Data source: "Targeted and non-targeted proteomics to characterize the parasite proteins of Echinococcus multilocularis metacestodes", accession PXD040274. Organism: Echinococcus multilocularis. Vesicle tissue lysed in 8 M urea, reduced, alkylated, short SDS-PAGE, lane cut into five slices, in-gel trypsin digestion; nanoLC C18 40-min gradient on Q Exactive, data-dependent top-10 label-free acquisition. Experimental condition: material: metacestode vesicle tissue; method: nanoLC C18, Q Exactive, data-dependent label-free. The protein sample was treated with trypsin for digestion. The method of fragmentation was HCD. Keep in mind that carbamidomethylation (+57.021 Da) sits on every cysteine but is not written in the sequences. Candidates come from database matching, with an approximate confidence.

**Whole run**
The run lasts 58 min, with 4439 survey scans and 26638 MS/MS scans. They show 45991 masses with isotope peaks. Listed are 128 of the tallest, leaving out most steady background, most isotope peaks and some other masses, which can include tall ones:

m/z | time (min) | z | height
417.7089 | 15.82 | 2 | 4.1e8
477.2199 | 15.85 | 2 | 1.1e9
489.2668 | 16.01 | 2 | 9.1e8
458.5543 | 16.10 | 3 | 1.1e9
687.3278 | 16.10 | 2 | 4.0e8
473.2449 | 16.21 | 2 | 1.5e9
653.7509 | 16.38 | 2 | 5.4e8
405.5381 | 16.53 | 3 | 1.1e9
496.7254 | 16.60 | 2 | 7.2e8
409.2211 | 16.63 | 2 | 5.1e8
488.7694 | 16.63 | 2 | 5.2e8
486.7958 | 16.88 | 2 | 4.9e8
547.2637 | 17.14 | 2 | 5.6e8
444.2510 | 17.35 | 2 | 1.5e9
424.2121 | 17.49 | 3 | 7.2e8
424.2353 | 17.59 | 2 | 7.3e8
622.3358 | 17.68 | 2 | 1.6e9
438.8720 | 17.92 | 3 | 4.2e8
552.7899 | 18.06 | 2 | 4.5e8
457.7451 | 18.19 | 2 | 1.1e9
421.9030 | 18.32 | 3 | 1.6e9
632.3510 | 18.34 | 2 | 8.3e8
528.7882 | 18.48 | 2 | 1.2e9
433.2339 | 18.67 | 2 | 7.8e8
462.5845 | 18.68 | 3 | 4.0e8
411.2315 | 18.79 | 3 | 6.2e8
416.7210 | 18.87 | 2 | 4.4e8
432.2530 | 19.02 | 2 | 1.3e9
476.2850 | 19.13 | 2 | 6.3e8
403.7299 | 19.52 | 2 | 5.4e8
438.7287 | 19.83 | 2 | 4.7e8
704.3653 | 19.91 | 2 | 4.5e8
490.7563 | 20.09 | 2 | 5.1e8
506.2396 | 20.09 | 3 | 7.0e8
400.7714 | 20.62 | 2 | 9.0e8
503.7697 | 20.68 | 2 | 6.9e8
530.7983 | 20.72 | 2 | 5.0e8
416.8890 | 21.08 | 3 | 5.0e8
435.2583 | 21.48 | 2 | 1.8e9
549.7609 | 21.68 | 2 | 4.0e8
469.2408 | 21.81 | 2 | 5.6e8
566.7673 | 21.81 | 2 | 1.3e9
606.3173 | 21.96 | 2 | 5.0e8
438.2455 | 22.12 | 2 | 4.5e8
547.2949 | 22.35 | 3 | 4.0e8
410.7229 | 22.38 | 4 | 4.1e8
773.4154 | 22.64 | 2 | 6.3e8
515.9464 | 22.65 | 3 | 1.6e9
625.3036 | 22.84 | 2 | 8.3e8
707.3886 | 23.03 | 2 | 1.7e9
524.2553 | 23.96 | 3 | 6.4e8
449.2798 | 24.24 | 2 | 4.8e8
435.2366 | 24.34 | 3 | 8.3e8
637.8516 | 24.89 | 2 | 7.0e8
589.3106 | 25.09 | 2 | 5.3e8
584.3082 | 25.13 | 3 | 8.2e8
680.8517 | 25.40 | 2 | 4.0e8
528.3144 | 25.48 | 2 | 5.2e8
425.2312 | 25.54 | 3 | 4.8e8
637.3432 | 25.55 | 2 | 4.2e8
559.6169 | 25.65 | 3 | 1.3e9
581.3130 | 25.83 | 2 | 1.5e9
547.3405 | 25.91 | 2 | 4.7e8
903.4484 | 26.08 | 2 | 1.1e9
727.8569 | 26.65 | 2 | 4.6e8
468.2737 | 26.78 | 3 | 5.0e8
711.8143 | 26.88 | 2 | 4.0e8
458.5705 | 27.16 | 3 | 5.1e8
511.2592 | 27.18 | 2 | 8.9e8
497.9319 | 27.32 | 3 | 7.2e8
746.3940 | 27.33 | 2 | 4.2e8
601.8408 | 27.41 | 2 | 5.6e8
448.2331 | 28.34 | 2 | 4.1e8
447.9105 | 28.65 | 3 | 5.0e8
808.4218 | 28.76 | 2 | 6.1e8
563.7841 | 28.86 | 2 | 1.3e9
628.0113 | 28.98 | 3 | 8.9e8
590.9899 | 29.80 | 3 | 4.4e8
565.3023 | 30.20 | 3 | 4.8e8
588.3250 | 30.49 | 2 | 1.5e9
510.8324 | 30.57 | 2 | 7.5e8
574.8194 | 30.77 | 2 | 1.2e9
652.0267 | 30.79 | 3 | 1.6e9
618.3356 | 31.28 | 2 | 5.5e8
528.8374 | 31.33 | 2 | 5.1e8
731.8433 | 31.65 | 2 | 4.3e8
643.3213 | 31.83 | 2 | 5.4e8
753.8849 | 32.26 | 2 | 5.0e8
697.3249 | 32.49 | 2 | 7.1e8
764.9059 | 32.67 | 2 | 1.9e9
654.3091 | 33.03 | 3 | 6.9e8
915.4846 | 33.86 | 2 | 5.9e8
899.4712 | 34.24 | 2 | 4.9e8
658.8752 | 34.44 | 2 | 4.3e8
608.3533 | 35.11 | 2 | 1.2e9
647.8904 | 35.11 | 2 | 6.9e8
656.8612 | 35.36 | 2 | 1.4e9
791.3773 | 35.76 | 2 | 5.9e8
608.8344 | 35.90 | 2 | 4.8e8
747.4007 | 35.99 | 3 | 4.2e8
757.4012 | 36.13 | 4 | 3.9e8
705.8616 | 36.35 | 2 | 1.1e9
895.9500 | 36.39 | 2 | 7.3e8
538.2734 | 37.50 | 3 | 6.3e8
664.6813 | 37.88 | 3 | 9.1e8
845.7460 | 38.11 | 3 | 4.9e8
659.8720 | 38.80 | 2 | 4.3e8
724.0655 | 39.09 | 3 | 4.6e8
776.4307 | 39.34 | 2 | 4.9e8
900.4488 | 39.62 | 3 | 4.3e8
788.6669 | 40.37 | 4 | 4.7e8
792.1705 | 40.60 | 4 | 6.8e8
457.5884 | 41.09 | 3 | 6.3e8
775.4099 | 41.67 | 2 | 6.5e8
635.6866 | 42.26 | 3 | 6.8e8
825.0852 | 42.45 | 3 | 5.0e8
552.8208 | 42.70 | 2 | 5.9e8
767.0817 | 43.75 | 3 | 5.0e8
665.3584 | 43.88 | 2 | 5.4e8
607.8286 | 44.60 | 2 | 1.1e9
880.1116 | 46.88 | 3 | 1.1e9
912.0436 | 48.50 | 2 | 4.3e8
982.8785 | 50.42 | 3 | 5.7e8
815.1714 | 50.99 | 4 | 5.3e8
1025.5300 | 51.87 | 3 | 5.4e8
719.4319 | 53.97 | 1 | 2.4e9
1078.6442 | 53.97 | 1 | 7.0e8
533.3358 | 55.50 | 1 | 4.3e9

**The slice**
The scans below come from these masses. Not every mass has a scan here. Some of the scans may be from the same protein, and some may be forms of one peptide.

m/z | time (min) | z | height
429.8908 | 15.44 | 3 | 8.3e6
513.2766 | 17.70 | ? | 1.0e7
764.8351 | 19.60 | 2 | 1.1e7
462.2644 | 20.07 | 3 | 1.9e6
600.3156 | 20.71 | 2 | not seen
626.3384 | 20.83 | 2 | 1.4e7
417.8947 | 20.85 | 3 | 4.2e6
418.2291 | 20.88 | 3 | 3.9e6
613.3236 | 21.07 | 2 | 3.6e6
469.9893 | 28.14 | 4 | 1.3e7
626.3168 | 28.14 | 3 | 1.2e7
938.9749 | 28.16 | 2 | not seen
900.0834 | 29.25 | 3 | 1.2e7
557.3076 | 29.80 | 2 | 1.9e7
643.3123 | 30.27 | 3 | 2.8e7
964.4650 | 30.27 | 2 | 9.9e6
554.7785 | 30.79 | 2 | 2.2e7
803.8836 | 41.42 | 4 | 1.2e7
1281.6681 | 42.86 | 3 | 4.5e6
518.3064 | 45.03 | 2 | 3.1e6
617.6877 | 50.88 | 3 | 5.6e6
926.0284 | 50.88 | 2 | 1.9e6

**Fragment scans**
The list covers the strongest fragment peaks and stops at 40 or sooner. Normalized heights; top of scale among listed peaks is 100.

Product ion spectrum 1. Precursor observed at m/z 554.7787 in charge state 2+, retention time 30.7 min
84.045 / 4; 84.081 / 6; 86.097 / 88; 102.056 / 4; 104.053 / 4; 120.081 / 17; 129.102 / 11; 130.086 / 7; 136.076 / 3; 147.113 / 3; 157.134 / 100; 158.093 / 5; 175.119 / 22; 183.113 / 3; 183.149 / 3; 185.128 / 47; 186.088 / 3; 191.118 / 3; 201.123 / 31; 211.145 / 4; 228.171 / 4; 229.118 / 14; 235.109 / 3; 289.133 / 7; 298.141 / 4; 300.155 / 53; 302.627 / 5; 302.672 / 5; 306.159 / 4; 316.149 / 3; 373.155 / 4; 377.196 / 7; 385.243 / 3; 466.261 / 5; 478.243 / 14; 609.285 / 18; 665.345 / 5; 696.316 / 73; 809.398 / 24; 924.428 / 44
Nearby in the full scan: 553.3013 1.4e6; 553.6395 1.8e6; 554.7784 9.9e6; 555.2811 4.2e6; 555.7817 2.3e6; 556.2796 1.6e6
Annotated peaks: 175.119 y1; 306.159 y2; 377.196 y3; 478.243 y4; 609.285 y5; 696.316 y6; 809.398 y7; 924.428 y8; 185.128 b2; 300.155 b3; 158.093 y1-NH3; 289.133 y2-NH3; 157.134 a2; 183.113 internal-IS-H2O; 201.123 internal-IS; 229.118 internal-LD; 298.141 internal-DIS-H2O; 316.149 internal-DIS; 86.097 imm. L/I; 104.053 imm. M
Ranking:
  ALDISMTAMR, probability 99%

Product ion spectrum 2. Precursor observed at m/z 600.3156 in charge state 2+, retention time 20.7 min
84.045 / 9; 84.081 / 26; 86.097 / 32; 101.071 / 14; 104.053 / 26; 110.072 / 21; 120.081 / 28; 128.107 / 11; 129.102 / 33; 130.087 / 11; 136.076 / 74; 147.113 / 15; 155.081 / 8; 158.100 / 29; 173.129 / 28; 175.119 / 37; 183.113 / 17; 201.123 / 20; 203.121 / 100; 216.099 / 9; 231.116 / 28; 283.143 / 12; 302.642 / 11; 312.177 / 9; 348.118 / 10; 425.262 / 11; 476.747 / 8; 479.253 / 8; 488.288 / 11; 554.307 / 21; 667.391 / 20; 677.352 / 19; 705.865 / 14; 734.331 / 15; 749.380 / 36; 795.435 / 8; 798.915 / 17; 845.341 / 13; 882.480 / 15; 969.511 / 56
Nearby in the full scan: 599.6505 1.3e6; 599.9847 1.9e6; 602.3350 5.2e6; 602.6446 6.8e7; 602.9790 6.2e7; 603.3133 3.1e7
Annotated peaks: 175.119 y1; 312.177 y2; 425.262 y3; 554.307 y4; 667.391 y5; 882.480 y7; 969.511 y8; 231.116 b2; 476.747 y8-NH3(2+); 203.121 a2; 216.099 internal-SQ; 84.045 imm. E-H2O; 86.097 imm. L/I; 101.071 imm. Q; 104.053 imm. M; 110.072 imm. H
Ranking:
  MVSSQIELHR, probability 99%

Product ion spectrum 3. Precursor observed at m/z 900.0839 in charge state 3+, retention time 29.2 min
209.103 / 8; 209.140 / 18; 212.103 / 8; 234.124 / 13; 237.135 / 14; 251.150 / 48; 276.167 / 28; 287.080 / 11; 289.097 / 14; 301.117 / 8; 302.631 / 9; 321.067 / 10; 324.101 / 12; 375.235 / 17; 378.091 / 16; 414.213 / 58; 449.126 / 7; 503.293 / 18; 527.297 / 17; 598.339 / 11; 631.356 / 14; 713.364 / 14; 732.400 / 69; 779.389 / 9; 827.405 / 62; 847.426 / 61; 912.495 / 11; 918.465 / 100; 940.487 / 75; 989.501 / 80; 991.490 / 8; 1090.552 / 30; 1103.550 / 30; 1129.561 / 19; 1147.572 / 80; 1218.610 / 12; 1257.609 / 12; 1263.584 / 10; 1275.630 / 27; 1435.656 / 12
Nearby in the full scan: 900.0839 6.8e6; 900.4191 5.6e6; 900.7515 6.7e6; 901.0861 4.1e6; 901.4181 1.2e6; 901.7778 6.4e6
Annotated peaks: 276.167 y2; 375.235 y3; 503.293 y4; 631.356 y5; 732.400 y6; 847.426 y7; 918.465 y8; 989.501 y9; 1090.552 y10; 1147.572 y11; 1218.610 y12; 1275.630 y13; 1435.656 y14; 251.150 b2; 414.213 b3; 527.297 b4; 598.339 b5; 713.364 b6; 827.405 b7; 940.487 b8; 1103.550 b9; 1263.584 b10; 1129.561 y11-H2O; 1257.609 y13-H2O; 912.495 a8; 289.097 internal-CGA; 301.117 internal-ADN; 321.067 internal-CC; 324.101 internal-YC; 378.091 internal-CCG; 449.126 internal-CCGA
Ranking:
  IHYIADNIYCCGAGTAADTQQVTR, probability 99%

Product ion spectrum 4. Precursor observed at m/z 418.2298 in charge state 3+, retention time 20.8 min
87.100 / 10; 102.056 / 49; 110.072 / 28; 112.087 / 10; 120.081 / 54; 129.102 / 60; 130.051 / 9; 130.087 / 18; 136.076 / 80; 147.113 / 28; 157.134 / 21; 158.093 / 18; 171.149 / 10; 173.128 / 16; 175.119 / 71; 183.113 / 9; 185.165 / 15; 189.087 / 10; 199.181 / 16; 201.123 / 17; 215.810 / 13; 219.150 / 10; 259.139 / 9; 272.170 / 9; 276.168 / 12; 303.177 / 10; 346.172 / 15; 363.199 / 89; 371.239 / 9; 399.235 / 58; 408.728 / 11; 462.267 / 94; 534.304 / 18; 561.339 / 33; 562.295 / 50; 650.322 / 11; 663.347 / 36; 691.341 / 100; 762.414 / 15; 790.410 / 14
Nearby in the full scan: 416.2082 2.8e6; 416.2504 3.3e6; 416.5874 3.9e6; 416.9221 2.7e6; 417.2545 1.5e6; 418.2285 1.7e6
Annotated peaks: 175.119 y1; 276.168 y2; 363.199 y3; 462.267 y4; 561.339 y5; 399.235 b3; 562.295 b4; 691.341 b5; 346.172 b5(2+); 790.410 b6; 158.093 y1-NH3; 259.139 y2-NH3; 272.170 y5-H2O(2+); 371.239 a3; 534.304 a4; 663.347 a5; 762.414 a6; 189.087 internal-ST; 102.056 imm. E; 112.087 imm. R-NH3; 136.076 imm. Y
Ranking:
  RIEYEVVSTR at M+1, probability 99%

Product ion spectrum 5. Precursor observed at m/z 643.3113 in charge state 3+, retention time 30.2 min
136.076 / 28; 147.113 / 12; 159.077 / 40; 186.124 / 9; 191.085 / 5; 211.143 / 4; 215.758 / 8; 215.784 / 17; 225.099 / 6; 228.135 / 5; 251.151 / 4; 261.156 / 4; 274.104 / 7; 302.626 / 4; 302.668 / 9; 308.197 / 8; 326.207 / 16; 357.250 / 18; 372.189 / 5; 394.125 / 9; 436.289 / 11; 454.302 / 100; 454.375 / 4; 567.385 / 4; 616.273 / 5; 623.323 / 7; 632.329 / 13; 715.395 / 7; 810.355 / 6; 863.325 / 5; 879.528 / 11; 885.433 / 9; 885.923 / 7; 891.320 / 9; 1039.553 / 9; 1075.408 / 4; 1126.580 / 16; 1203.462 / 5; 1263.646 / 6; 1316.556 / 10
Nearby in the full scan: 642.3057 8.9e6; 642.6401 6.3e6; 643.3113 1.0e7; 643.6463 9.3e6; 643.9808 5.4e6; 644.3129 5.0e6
Annotated peaks: 147.113 y1; 357.250 y3; 454.302 y4; 567.385 y5; 879.528 y8; 1039.553 y9; 1126.580 y10; 1263.646 y11; 632.329 y11(2+); 885.433 y15(2+); 159.077 b2; 274.104 b3; 436.289 y4-H2O; 623.323 y11-H2O(2+); 211.143 internal-LP; 225.099 internal-HS; 251.151 internal-LH; 308.197 internal-LPP; 394.125 internal-DDY; 136.076 imm. Y
Ranking:
  SADDYLHSCPSQLPPLK, probability 99%

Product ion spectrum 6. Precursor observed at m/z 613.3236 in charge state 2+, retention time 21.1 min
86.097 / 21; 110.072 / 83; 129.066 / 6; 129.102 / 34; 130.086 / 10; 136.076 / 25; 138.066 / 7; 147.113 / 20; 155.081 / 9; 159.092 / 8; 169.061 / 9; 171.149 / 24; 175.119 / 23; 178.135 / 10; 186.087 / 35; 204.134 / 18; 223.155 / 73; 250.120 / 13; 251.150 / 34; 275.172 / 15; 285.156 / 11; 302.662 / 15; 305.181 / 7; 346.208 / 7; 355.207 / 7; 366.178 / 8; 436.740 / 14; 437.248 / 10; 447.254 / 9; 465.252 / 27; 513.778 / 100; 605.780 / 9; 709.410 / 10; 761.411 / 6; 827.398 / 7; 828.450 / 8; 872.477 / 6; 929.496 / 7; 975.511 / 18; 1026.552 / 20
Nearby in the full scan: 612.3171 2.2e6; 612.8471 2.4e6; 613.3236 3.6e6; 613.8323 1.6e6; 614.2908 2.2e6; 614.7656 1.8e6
Annotated peaks: 147.113 y1; 828.450 y8; 129.102 y1-H2O; 130.086 y1-NH3; 110.072 imm. H; 159.092 imm. W
Ranking:
  NPWGVHVTSTK, probability 40%
  HLRQAAQTDGK at M+1, probability 5%
  something else, probability 55%
The evidence is split between these peptides.

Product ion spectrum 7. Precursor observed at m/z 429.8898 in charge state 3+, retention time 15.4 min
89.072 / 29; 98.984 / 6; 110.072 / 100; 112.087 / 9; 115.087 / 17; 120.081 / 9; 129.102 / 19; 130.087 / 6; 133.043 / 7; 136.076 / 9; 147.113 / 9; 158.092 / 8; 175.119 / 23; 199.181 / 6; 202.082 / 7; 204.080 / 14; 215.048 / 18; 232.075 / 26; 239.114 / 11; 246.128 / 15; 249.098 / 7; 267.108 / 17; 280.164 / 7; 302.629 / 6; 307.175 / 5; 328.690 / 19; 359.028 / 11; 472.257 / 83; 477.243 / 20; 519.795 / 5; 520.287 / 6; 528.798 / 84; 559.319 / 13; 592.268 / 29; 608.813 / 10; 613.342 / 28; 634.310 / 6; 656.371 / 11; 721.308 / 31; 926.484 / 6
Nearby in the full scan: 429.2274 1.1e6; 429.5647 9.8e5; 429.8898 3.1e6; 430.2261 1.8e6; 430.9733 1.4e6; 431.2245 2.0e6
Annotated peaks: no assignments
Ranking: no reliable match

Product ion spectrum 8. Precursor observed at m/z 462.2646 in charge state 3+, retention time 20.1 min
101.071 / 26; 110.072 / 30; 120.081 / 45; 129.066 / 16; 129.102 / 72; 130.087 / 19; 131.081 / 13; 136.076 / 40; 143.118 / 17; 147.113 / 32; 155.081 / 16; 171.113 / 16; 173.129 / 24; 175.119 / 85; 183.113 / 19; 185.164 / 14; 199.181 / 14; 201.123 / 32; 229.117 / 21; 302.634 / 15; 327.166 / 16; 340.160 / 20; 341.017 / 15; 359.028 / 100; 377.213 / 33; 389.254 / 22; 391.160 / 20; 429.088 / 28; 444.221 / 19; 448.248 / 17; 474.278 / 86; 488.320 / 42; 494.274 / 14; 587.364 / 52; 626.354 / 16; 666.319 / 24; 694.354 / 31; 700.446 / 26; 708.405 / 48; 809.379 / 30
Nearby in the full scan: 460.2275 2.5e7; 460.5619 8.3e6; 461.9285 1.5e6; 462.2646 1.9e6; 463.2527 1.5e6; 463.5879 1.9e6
Annotated peaks: 175.119 y1; 474.278 y5; 587.364 y6; 700.446 y7; 340.160 b4-H2O; 666.319 b7-H2O; 101.071 a1; 327.166 internal-PTQ
Ranking:
  QASAPTQLIGGGKR at M+1, probability 90%

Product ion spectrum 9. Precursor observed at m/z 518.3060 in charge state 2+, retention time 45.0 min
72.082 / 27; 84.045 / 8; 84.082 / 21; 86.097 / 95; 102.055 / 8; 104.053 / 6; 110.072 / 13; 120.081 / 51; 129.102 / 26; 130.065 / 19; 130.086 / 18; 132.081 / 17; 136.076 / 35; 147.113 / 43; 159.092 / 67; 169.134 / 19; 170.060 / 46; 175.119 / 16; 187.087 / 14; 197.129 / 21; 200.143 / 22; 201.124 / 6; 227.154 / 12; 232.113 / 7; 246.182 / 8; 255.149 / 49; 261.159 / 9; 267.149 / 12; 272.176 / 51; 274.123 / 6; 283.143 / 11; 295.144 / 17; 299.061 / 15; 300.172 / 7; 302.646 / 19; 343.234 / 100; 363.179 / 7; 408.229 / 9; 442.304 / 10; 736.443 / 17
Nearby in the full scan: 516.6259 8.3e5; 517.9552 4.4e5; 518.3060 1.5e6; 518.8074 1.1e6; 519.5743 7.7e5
Annotated peaks: 147.113 y1; 246.182 y2; 343.234 y3; 442.304 y4; 736.443 y6; 300.172 b2; 129.102 y1-H2O; 130.086 y1-NH3; 272.176 a2; 169.134 internal-VP-CO; 197.129 internal-VP; 261.159 internal-LF; 267.149 internal-FF-CO; 295.144 internal-FF; 408.229 internal-LFF; 72.082 imm. V; 84.082 imm. K-NH3; 86.097 imm. L/I; 120.081 imm. F; 159.092 imm. W
Ranking:
  WLFFVPVK, probability 99%

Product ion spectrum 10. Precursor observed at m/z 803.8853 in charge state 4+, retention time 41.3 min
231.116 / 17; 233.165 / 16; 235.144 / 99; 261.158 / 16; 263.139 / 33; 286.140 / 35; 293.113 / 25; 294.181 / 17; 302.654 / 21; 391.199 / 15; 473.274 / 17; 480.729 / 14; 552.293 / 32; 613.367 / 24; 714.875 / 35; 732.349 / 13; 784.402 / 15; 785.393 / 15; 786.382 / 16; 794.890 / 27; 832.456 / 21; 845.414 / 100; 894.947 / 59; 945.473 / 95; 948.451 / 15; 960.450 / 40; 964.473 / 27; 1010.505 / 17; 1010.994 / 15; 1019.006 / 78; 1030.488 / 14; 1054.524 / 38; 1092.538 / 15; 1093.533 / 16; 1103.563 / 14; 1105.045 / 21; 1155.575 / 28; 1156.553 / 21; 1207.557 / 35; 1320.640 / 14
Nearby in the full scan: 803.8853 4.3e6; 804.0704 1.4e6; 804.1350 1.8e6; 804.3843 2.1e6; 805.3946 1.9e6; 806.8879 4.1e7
Annotated peaks: 832.456 y6; 552.293 y8(2+); 714.875 y11(2+); 794.890 y12(2+); 845.414 y13(2+); 894.947 y14(2+); 945.473 y15(2+); 1019.006 y16(2+); 1054.524 y17(2+); 1105.045 y18(2+); 1155.575 y19(2+); 263.139 b2; 391.199 b3; 786.382 y12-NH3(2+); 235.144 a2; 293.113 internal-YE
Ranking:
  YVQSMYETTAFTVTCPLDRDILMHYR at M+2, probability 99%

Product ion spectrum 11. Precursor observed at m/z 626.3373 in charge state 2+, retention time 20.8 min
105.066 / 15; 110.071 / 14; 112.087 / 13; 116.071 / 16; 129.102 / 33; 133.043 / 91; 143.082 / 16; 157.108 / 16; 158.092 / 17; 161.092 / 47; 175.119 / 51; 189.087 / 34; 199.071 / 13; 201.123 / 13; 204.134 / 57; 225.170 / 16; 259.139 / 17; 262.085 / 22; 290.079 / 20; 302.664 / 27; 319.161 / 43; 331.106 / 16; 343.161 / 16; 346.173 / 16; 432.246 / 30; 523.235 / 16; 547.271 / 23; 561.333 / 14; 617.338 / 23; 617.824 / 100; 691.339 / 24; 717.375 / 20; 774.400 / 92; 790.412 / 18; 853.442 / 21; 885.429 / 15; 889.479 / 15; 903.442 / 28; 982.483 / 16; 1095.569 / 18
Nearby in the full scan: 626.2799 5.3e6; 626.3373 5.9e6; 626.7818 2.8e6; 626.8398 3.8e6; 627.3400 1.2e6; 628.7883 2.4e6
Annotated peaks: 175.119 y1; 561.333 y5; 853.442 y7; 982.483 y8; 1095.569 y9; 691.339 b5; 346.173 b5(2+); 790.412 b6; 889.479 b7; 157.108 y1-H2O; 158.092 y1-NH3; 259.139 y2-NH3; 617.338 prec-H2O(2+); 617.824 prec-NH3(2+); 112.087 imm. R-NH3
Ranking:
  RIEYEVVSTR, probability 99%
Likely interfering peptide: TSCEGGLDIDGK (2+, m/z 626.28): 189.087 b2; 204.134 y2; 319.161 y3; 432.246 y4; 547.271 y5; 717.375 y7; 774.400 y8; 903.442 y9

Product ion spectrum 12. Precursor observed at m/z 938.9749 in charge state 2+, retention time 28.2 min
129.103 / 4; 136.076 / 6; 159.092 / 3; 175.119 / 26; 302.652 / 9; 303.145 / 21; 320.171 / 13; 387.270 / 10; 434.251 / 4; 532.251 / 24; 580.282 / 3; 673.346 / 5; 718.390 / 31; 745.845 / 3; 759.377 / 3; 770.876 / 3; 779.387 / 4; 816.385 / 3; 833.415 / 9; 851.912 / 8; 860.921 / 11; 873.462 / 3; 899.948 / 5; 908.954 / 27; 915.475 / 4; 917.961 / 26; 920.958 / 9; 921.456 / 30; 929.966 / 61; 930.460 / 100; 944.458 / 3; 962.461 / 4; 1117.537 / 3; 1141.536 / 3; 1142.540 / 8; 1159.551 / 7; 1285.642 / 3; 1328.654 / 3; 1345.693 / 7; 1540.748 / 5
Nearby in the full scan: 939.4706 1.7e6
Annotated peaks: 175.119 y1; 387.270 y3; 718.390 y6; 833.415 y7; 962.461 y8; 1345.693 y11; 673.346 y11(2+); 779.387 y13(2+); 320.171 b2; 532.251 b4; 759.377 b6; 915.475 b7; 1159.551 b9; 580.282 b9(2+); 851.912 b14(2+); 816.385 y7-NH3; 944.458 y8-H2O; 1328.654 y11-NH3; 1540.748 y13-NH3; 770.876 y13-NH3(2+); 303.145 b2-NH3; 1141.536 b9-H2O; 929.966 prec-H2O(2+); 930.460 prec-NH3(2+); 136.076 imm. Y
Ranking:
  YRPDLNREDAMELVR, probability 99%

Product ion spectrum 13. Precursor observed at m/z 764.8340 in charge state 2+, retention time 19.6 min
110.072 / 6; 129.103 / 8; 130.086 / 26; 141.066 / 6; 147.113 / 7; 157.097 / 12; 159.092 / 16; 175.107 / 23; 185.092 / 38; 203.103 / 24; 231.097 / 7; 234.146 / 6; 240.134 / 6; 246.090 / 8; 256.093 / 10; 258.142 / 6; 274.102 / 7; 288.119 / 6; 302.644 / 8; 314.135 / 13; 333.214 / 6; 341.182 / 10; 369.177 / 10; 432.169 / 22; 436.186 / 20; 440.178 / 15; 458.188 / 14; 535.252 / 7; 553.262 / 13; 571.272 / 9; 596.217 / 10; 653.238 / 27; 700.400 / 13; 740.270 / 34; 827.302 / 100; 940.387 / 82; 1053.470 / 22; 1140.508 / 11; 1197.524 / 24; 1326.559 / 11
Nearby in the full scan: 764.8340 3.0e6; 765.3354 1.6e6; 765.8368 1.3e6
Annotated peaks: 147.113 y1; 436.186 y3; 596.217 y4; 653.238 y5; 740.270 y6; 827.302 y7; 940.387 y8; 1053.470 y9; 1140.508 y10; 1197.524 y11; 1326.559 y12; 203.103 b2; 129.103 y1-H2O; 130.086 y1-NH3; 258.142 y2-H2O; 185.092 b2-H2O; 314.135 b3-H2O; 458.188 b5-H2O; 571.272 b6-H2O; 175.107 a2; 231.097 internal-TE; 256.093 internal-EGS-H2O; 274.102 internal-EGS; 288.119 internal-TEG
Ranking:
  TTEGSIISSGCCEK, probability 99%

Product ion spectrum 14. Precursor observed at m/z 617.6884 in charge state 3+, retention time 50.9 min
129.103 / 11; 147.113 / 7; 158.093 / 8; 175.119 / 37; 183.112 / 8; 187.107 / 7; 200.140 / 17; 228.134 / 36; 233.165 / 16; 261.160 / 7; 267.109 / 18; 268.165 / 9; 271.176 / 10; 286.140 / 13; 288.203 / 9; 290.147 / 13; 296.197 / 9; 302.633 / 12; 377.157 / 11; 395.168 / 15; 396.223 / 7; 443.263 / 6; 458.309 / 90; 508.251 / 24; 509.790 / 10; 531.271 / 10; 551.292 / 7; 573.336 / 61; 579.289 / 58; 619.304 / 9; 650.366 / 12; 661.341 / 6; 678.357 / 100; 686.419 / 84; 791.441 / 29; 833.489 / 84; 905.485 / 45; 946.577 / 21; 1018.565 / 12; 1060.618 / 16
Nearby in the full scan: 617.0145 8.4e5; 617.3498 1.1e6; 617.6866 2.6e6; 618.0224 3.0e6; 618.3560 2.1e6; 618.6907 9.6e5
Annotated peaks: 175.119 y1; 288.203 y2; 458.309 y4; 573.336 y5; 686.419 y6; 833.489 y7; 946.577 y8; 1060.618 y9; 267.109 b2; 395.168 b3; 508.251 b4; 579.289 b5; 290.147 b5(2+); 678.357 b6; 791.441 b7; 396.223 b7(2+); 905.485 b8; 1018.565 b9; 509.790 b9(2+); 158.093 y1-NH3; 271.176 y2-NH3; 377.157 b3-H2O; 551.292 a5; 650.366 a6; 200.140 internal-LN-CO; 228.134 internal-LN; 233.165 internal-LF-CO; 261.160 internal-LF; 286.140 internal-LDG
Ranking:
  HEQLAVLNLFLDGLLR, probability 99%

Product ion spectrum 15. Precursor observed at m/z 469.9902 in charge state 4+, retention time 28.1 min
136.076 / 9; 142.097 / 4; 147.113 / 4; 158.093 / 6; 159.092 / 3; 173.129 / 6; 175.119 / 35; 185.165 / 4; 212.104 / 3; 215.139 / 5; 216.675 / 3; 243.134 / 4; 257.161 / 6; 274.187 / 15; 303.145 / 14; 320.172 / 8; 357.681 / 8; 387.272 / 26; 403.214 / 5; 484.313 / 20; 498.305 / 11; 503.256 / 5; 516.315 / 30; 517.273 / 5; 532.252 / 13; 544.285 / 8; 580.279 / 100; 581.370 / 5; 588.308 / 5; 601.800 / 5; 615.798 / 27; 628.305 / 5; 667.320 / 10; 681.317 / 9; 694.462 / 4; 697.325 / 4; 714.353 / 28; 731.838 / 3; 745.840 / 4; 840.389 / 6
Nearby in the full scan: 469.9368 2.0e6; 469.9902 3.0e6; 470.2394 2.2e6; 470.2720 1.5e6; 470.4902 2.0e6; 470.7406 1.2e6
The same neutral mass as scan 12, at another charge and at about the same time. Recurring here: scan 12's b2, b4, b9(2+), y1 and y3.
Annotated peaks: 175.119 y1; 274.187 y2; 387.272 y3; 516.315 y4; 320.172 b2; 532.252 b4; 580.279 b9(2+); 615.798 b10(2+); 681.317 b11(2+); 745.840 b12(2+); 158.093 y1-NH3; 257.161 y2-NH3; 498.305 y4-H2O; 303.145 b2-NH3; 628.305 b5-NH3; 215.139 internal-EL-CO; 243.134 internal-EL; 136.076 imm. Y
Ranking:
  YRPDLNREDAMELVR, probability 99%
Likely interfering peptide: KIEIPLPNEQAR (3+, m/z 469.94): 484.313 b4; 503.256 y4; 581.370 b5; 714.353 y6

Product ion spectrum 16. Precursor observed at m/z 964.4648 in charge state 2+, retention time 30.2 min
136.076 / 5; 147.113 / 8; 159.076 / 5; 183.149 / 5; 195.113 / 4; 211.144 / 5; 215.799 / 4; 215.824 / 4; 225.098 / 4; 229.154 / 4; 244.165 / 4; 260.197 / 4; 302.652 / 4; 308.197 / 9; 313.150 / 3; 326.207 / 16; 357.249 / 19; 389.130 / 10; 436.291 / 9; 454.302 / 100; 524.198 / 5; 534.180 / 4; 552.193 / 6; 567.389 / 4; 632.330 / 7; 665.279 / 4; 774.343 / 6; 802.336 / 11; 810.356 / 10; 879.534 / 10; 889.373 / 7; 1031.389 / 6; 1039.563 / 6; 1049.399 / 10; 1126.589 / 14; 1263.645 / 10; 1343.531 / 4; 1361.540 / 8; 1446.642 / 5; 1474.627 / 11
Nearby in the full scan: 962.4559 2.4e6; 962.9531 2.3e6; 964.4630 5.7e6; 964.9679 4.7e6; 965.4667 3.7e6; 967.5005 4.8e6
Same neutral mass as scan 5, in a different charge state and at about the same time. The peaks in common include scan 5's y3, y4, y5, y8, y9, y10, y11 and y11(2+).
Annotated peaks: 147.113 y1; 260.197 y2; 357.249 y3; 454.302 y4; 567.389 y5; 879.534 y8; 1039.563 y9; 1126.589 y10; 1263.645 y11; 632.330 y11(2+); 159.076 b2; 389.130 b4; 552.193 b5; 665.279 b6; 802.336 b7; 889.373 b8; 1049.399 b9; 1361.540 b12; 1474.627 b13; 436.291 y4-H2O; 534.180 b5-H2O; 1031.389 b9-H2O; 1343.531 b12-H2O; 524.198 a5; 774.343 a7; 183.149 internal-LP-CO; 195.113 internal-PP; 211.144 internal-LP; 225.098 internal-HS; 308.197 internal-LPP; 313.150 internal-PSQ; 136.076 imm. Y
Ranking:
  SADDYLHSCPSQLPPLK, probability 99%

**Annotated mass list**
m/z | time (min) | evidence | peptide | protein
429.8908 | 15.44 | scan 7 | unlabelled | -
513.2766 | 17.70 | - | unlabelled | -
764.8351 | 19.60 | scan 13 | TTEGSIISSGCCEK | Proteasome subunit beta (A0A087VXI5)
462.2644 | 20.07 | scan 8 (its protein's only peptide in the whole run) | QASAPTQLIGGGKR at M+1 | non-specific serine/threonine protein kinase (A0A087VZ28) (rests on one peptide)
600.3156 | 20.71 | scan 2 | MVSSQIELHR | Proteasome subunit beta (A0A087VXI5)
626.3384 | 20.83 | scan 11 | RIEYEVVSTR | Proteasome subunit beta (A0A087VXI5)
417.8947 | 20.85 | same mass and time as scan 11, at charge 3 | RIEYEVVSTR | Proteasome subunit beta (A0A087VXI5)
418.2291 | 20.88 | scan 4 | RIEYEVVSTR at M+1 | Proteasome subunit beta (A0A087VXI5)
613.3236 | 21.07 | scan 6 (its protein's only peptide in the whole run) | NPWGVHVTSTK (only a guess) | non-specific serine/threonine protein kinase (A0A087VZ28), if the peptide is right (rests on one peptide)
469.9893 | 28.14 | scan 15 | YRPDLNREDAMELVR | Proteasome subunit beta (A0A087VXI5)
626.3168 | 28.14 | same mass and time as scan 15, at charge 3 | YRPDLNREDAMELVR | Proteasome subunit beta (A0A087VXI5)
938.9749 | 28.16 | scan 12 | YRPDLNREDAMELVR | Proteasome subunit beta (A0A087VXI5)
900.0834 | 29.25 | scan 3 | IHYIADNIYCCGAGTAADTQQVTR | Proteasome subunit beta (A0A087VXI5)
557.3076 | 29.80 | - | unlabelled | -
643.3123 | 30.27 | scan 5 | SADDYLHSCPSQLPPLK | Chloride intracellular channel 4 (A0A068YBC1)
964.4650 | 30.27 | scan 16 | SADDYLHSCPSQLPPLK | Chloride intracellular channel 4 (A0A068YBC1)
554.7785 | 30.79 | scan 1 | ALDISMTAMR | Chloride intracellular channel 4 (A0A068YBC1)
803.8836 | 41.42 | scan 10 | YVQSMYETTAFTVTCPLDRDILMHYR at M+2 | Chloride intracellular channel 4 (A0A068YBC1)
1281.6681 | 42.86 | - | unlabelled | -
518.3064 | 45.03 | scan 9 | WLFFVPVK | Phosphatidate cytidylyltransferase (A0A068YNF3)
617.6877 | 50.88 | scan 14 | HEQLAVLNLFLDGLLR | Phosphatidate cytidylyltransferase (A0A068YNF3)
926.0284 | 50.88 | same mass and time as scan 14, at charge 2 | HEQLAVLNLFLDGLLR | Phosphatidate cytidylyltransferase (A0A068YNF3)

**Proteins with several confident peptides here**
- Scans 1, 5, 10 and 16: 3 peptides of Chloride intracellular channel 4 (EmuJ_000715200, A0A068YBC1). These scans cover residues 31-56 and 60-86 of its 86 residues.
- Scans 2, 3, 4, 11, 12, 13 and 15: 5 peptides of Proteasome subunit beta (EmuJ_000062300, A0A087VXI5). These scans cover residues 58-105, 180-194 and 256-265 of its 278 residues.
- Scans 9 and 14: 2 peptides of Phosphatidate cytidylyltransferase (EmuJ_001128500, A0A068YNF3). These scans cover residues 342-349 and 440-455 of its 480 residues.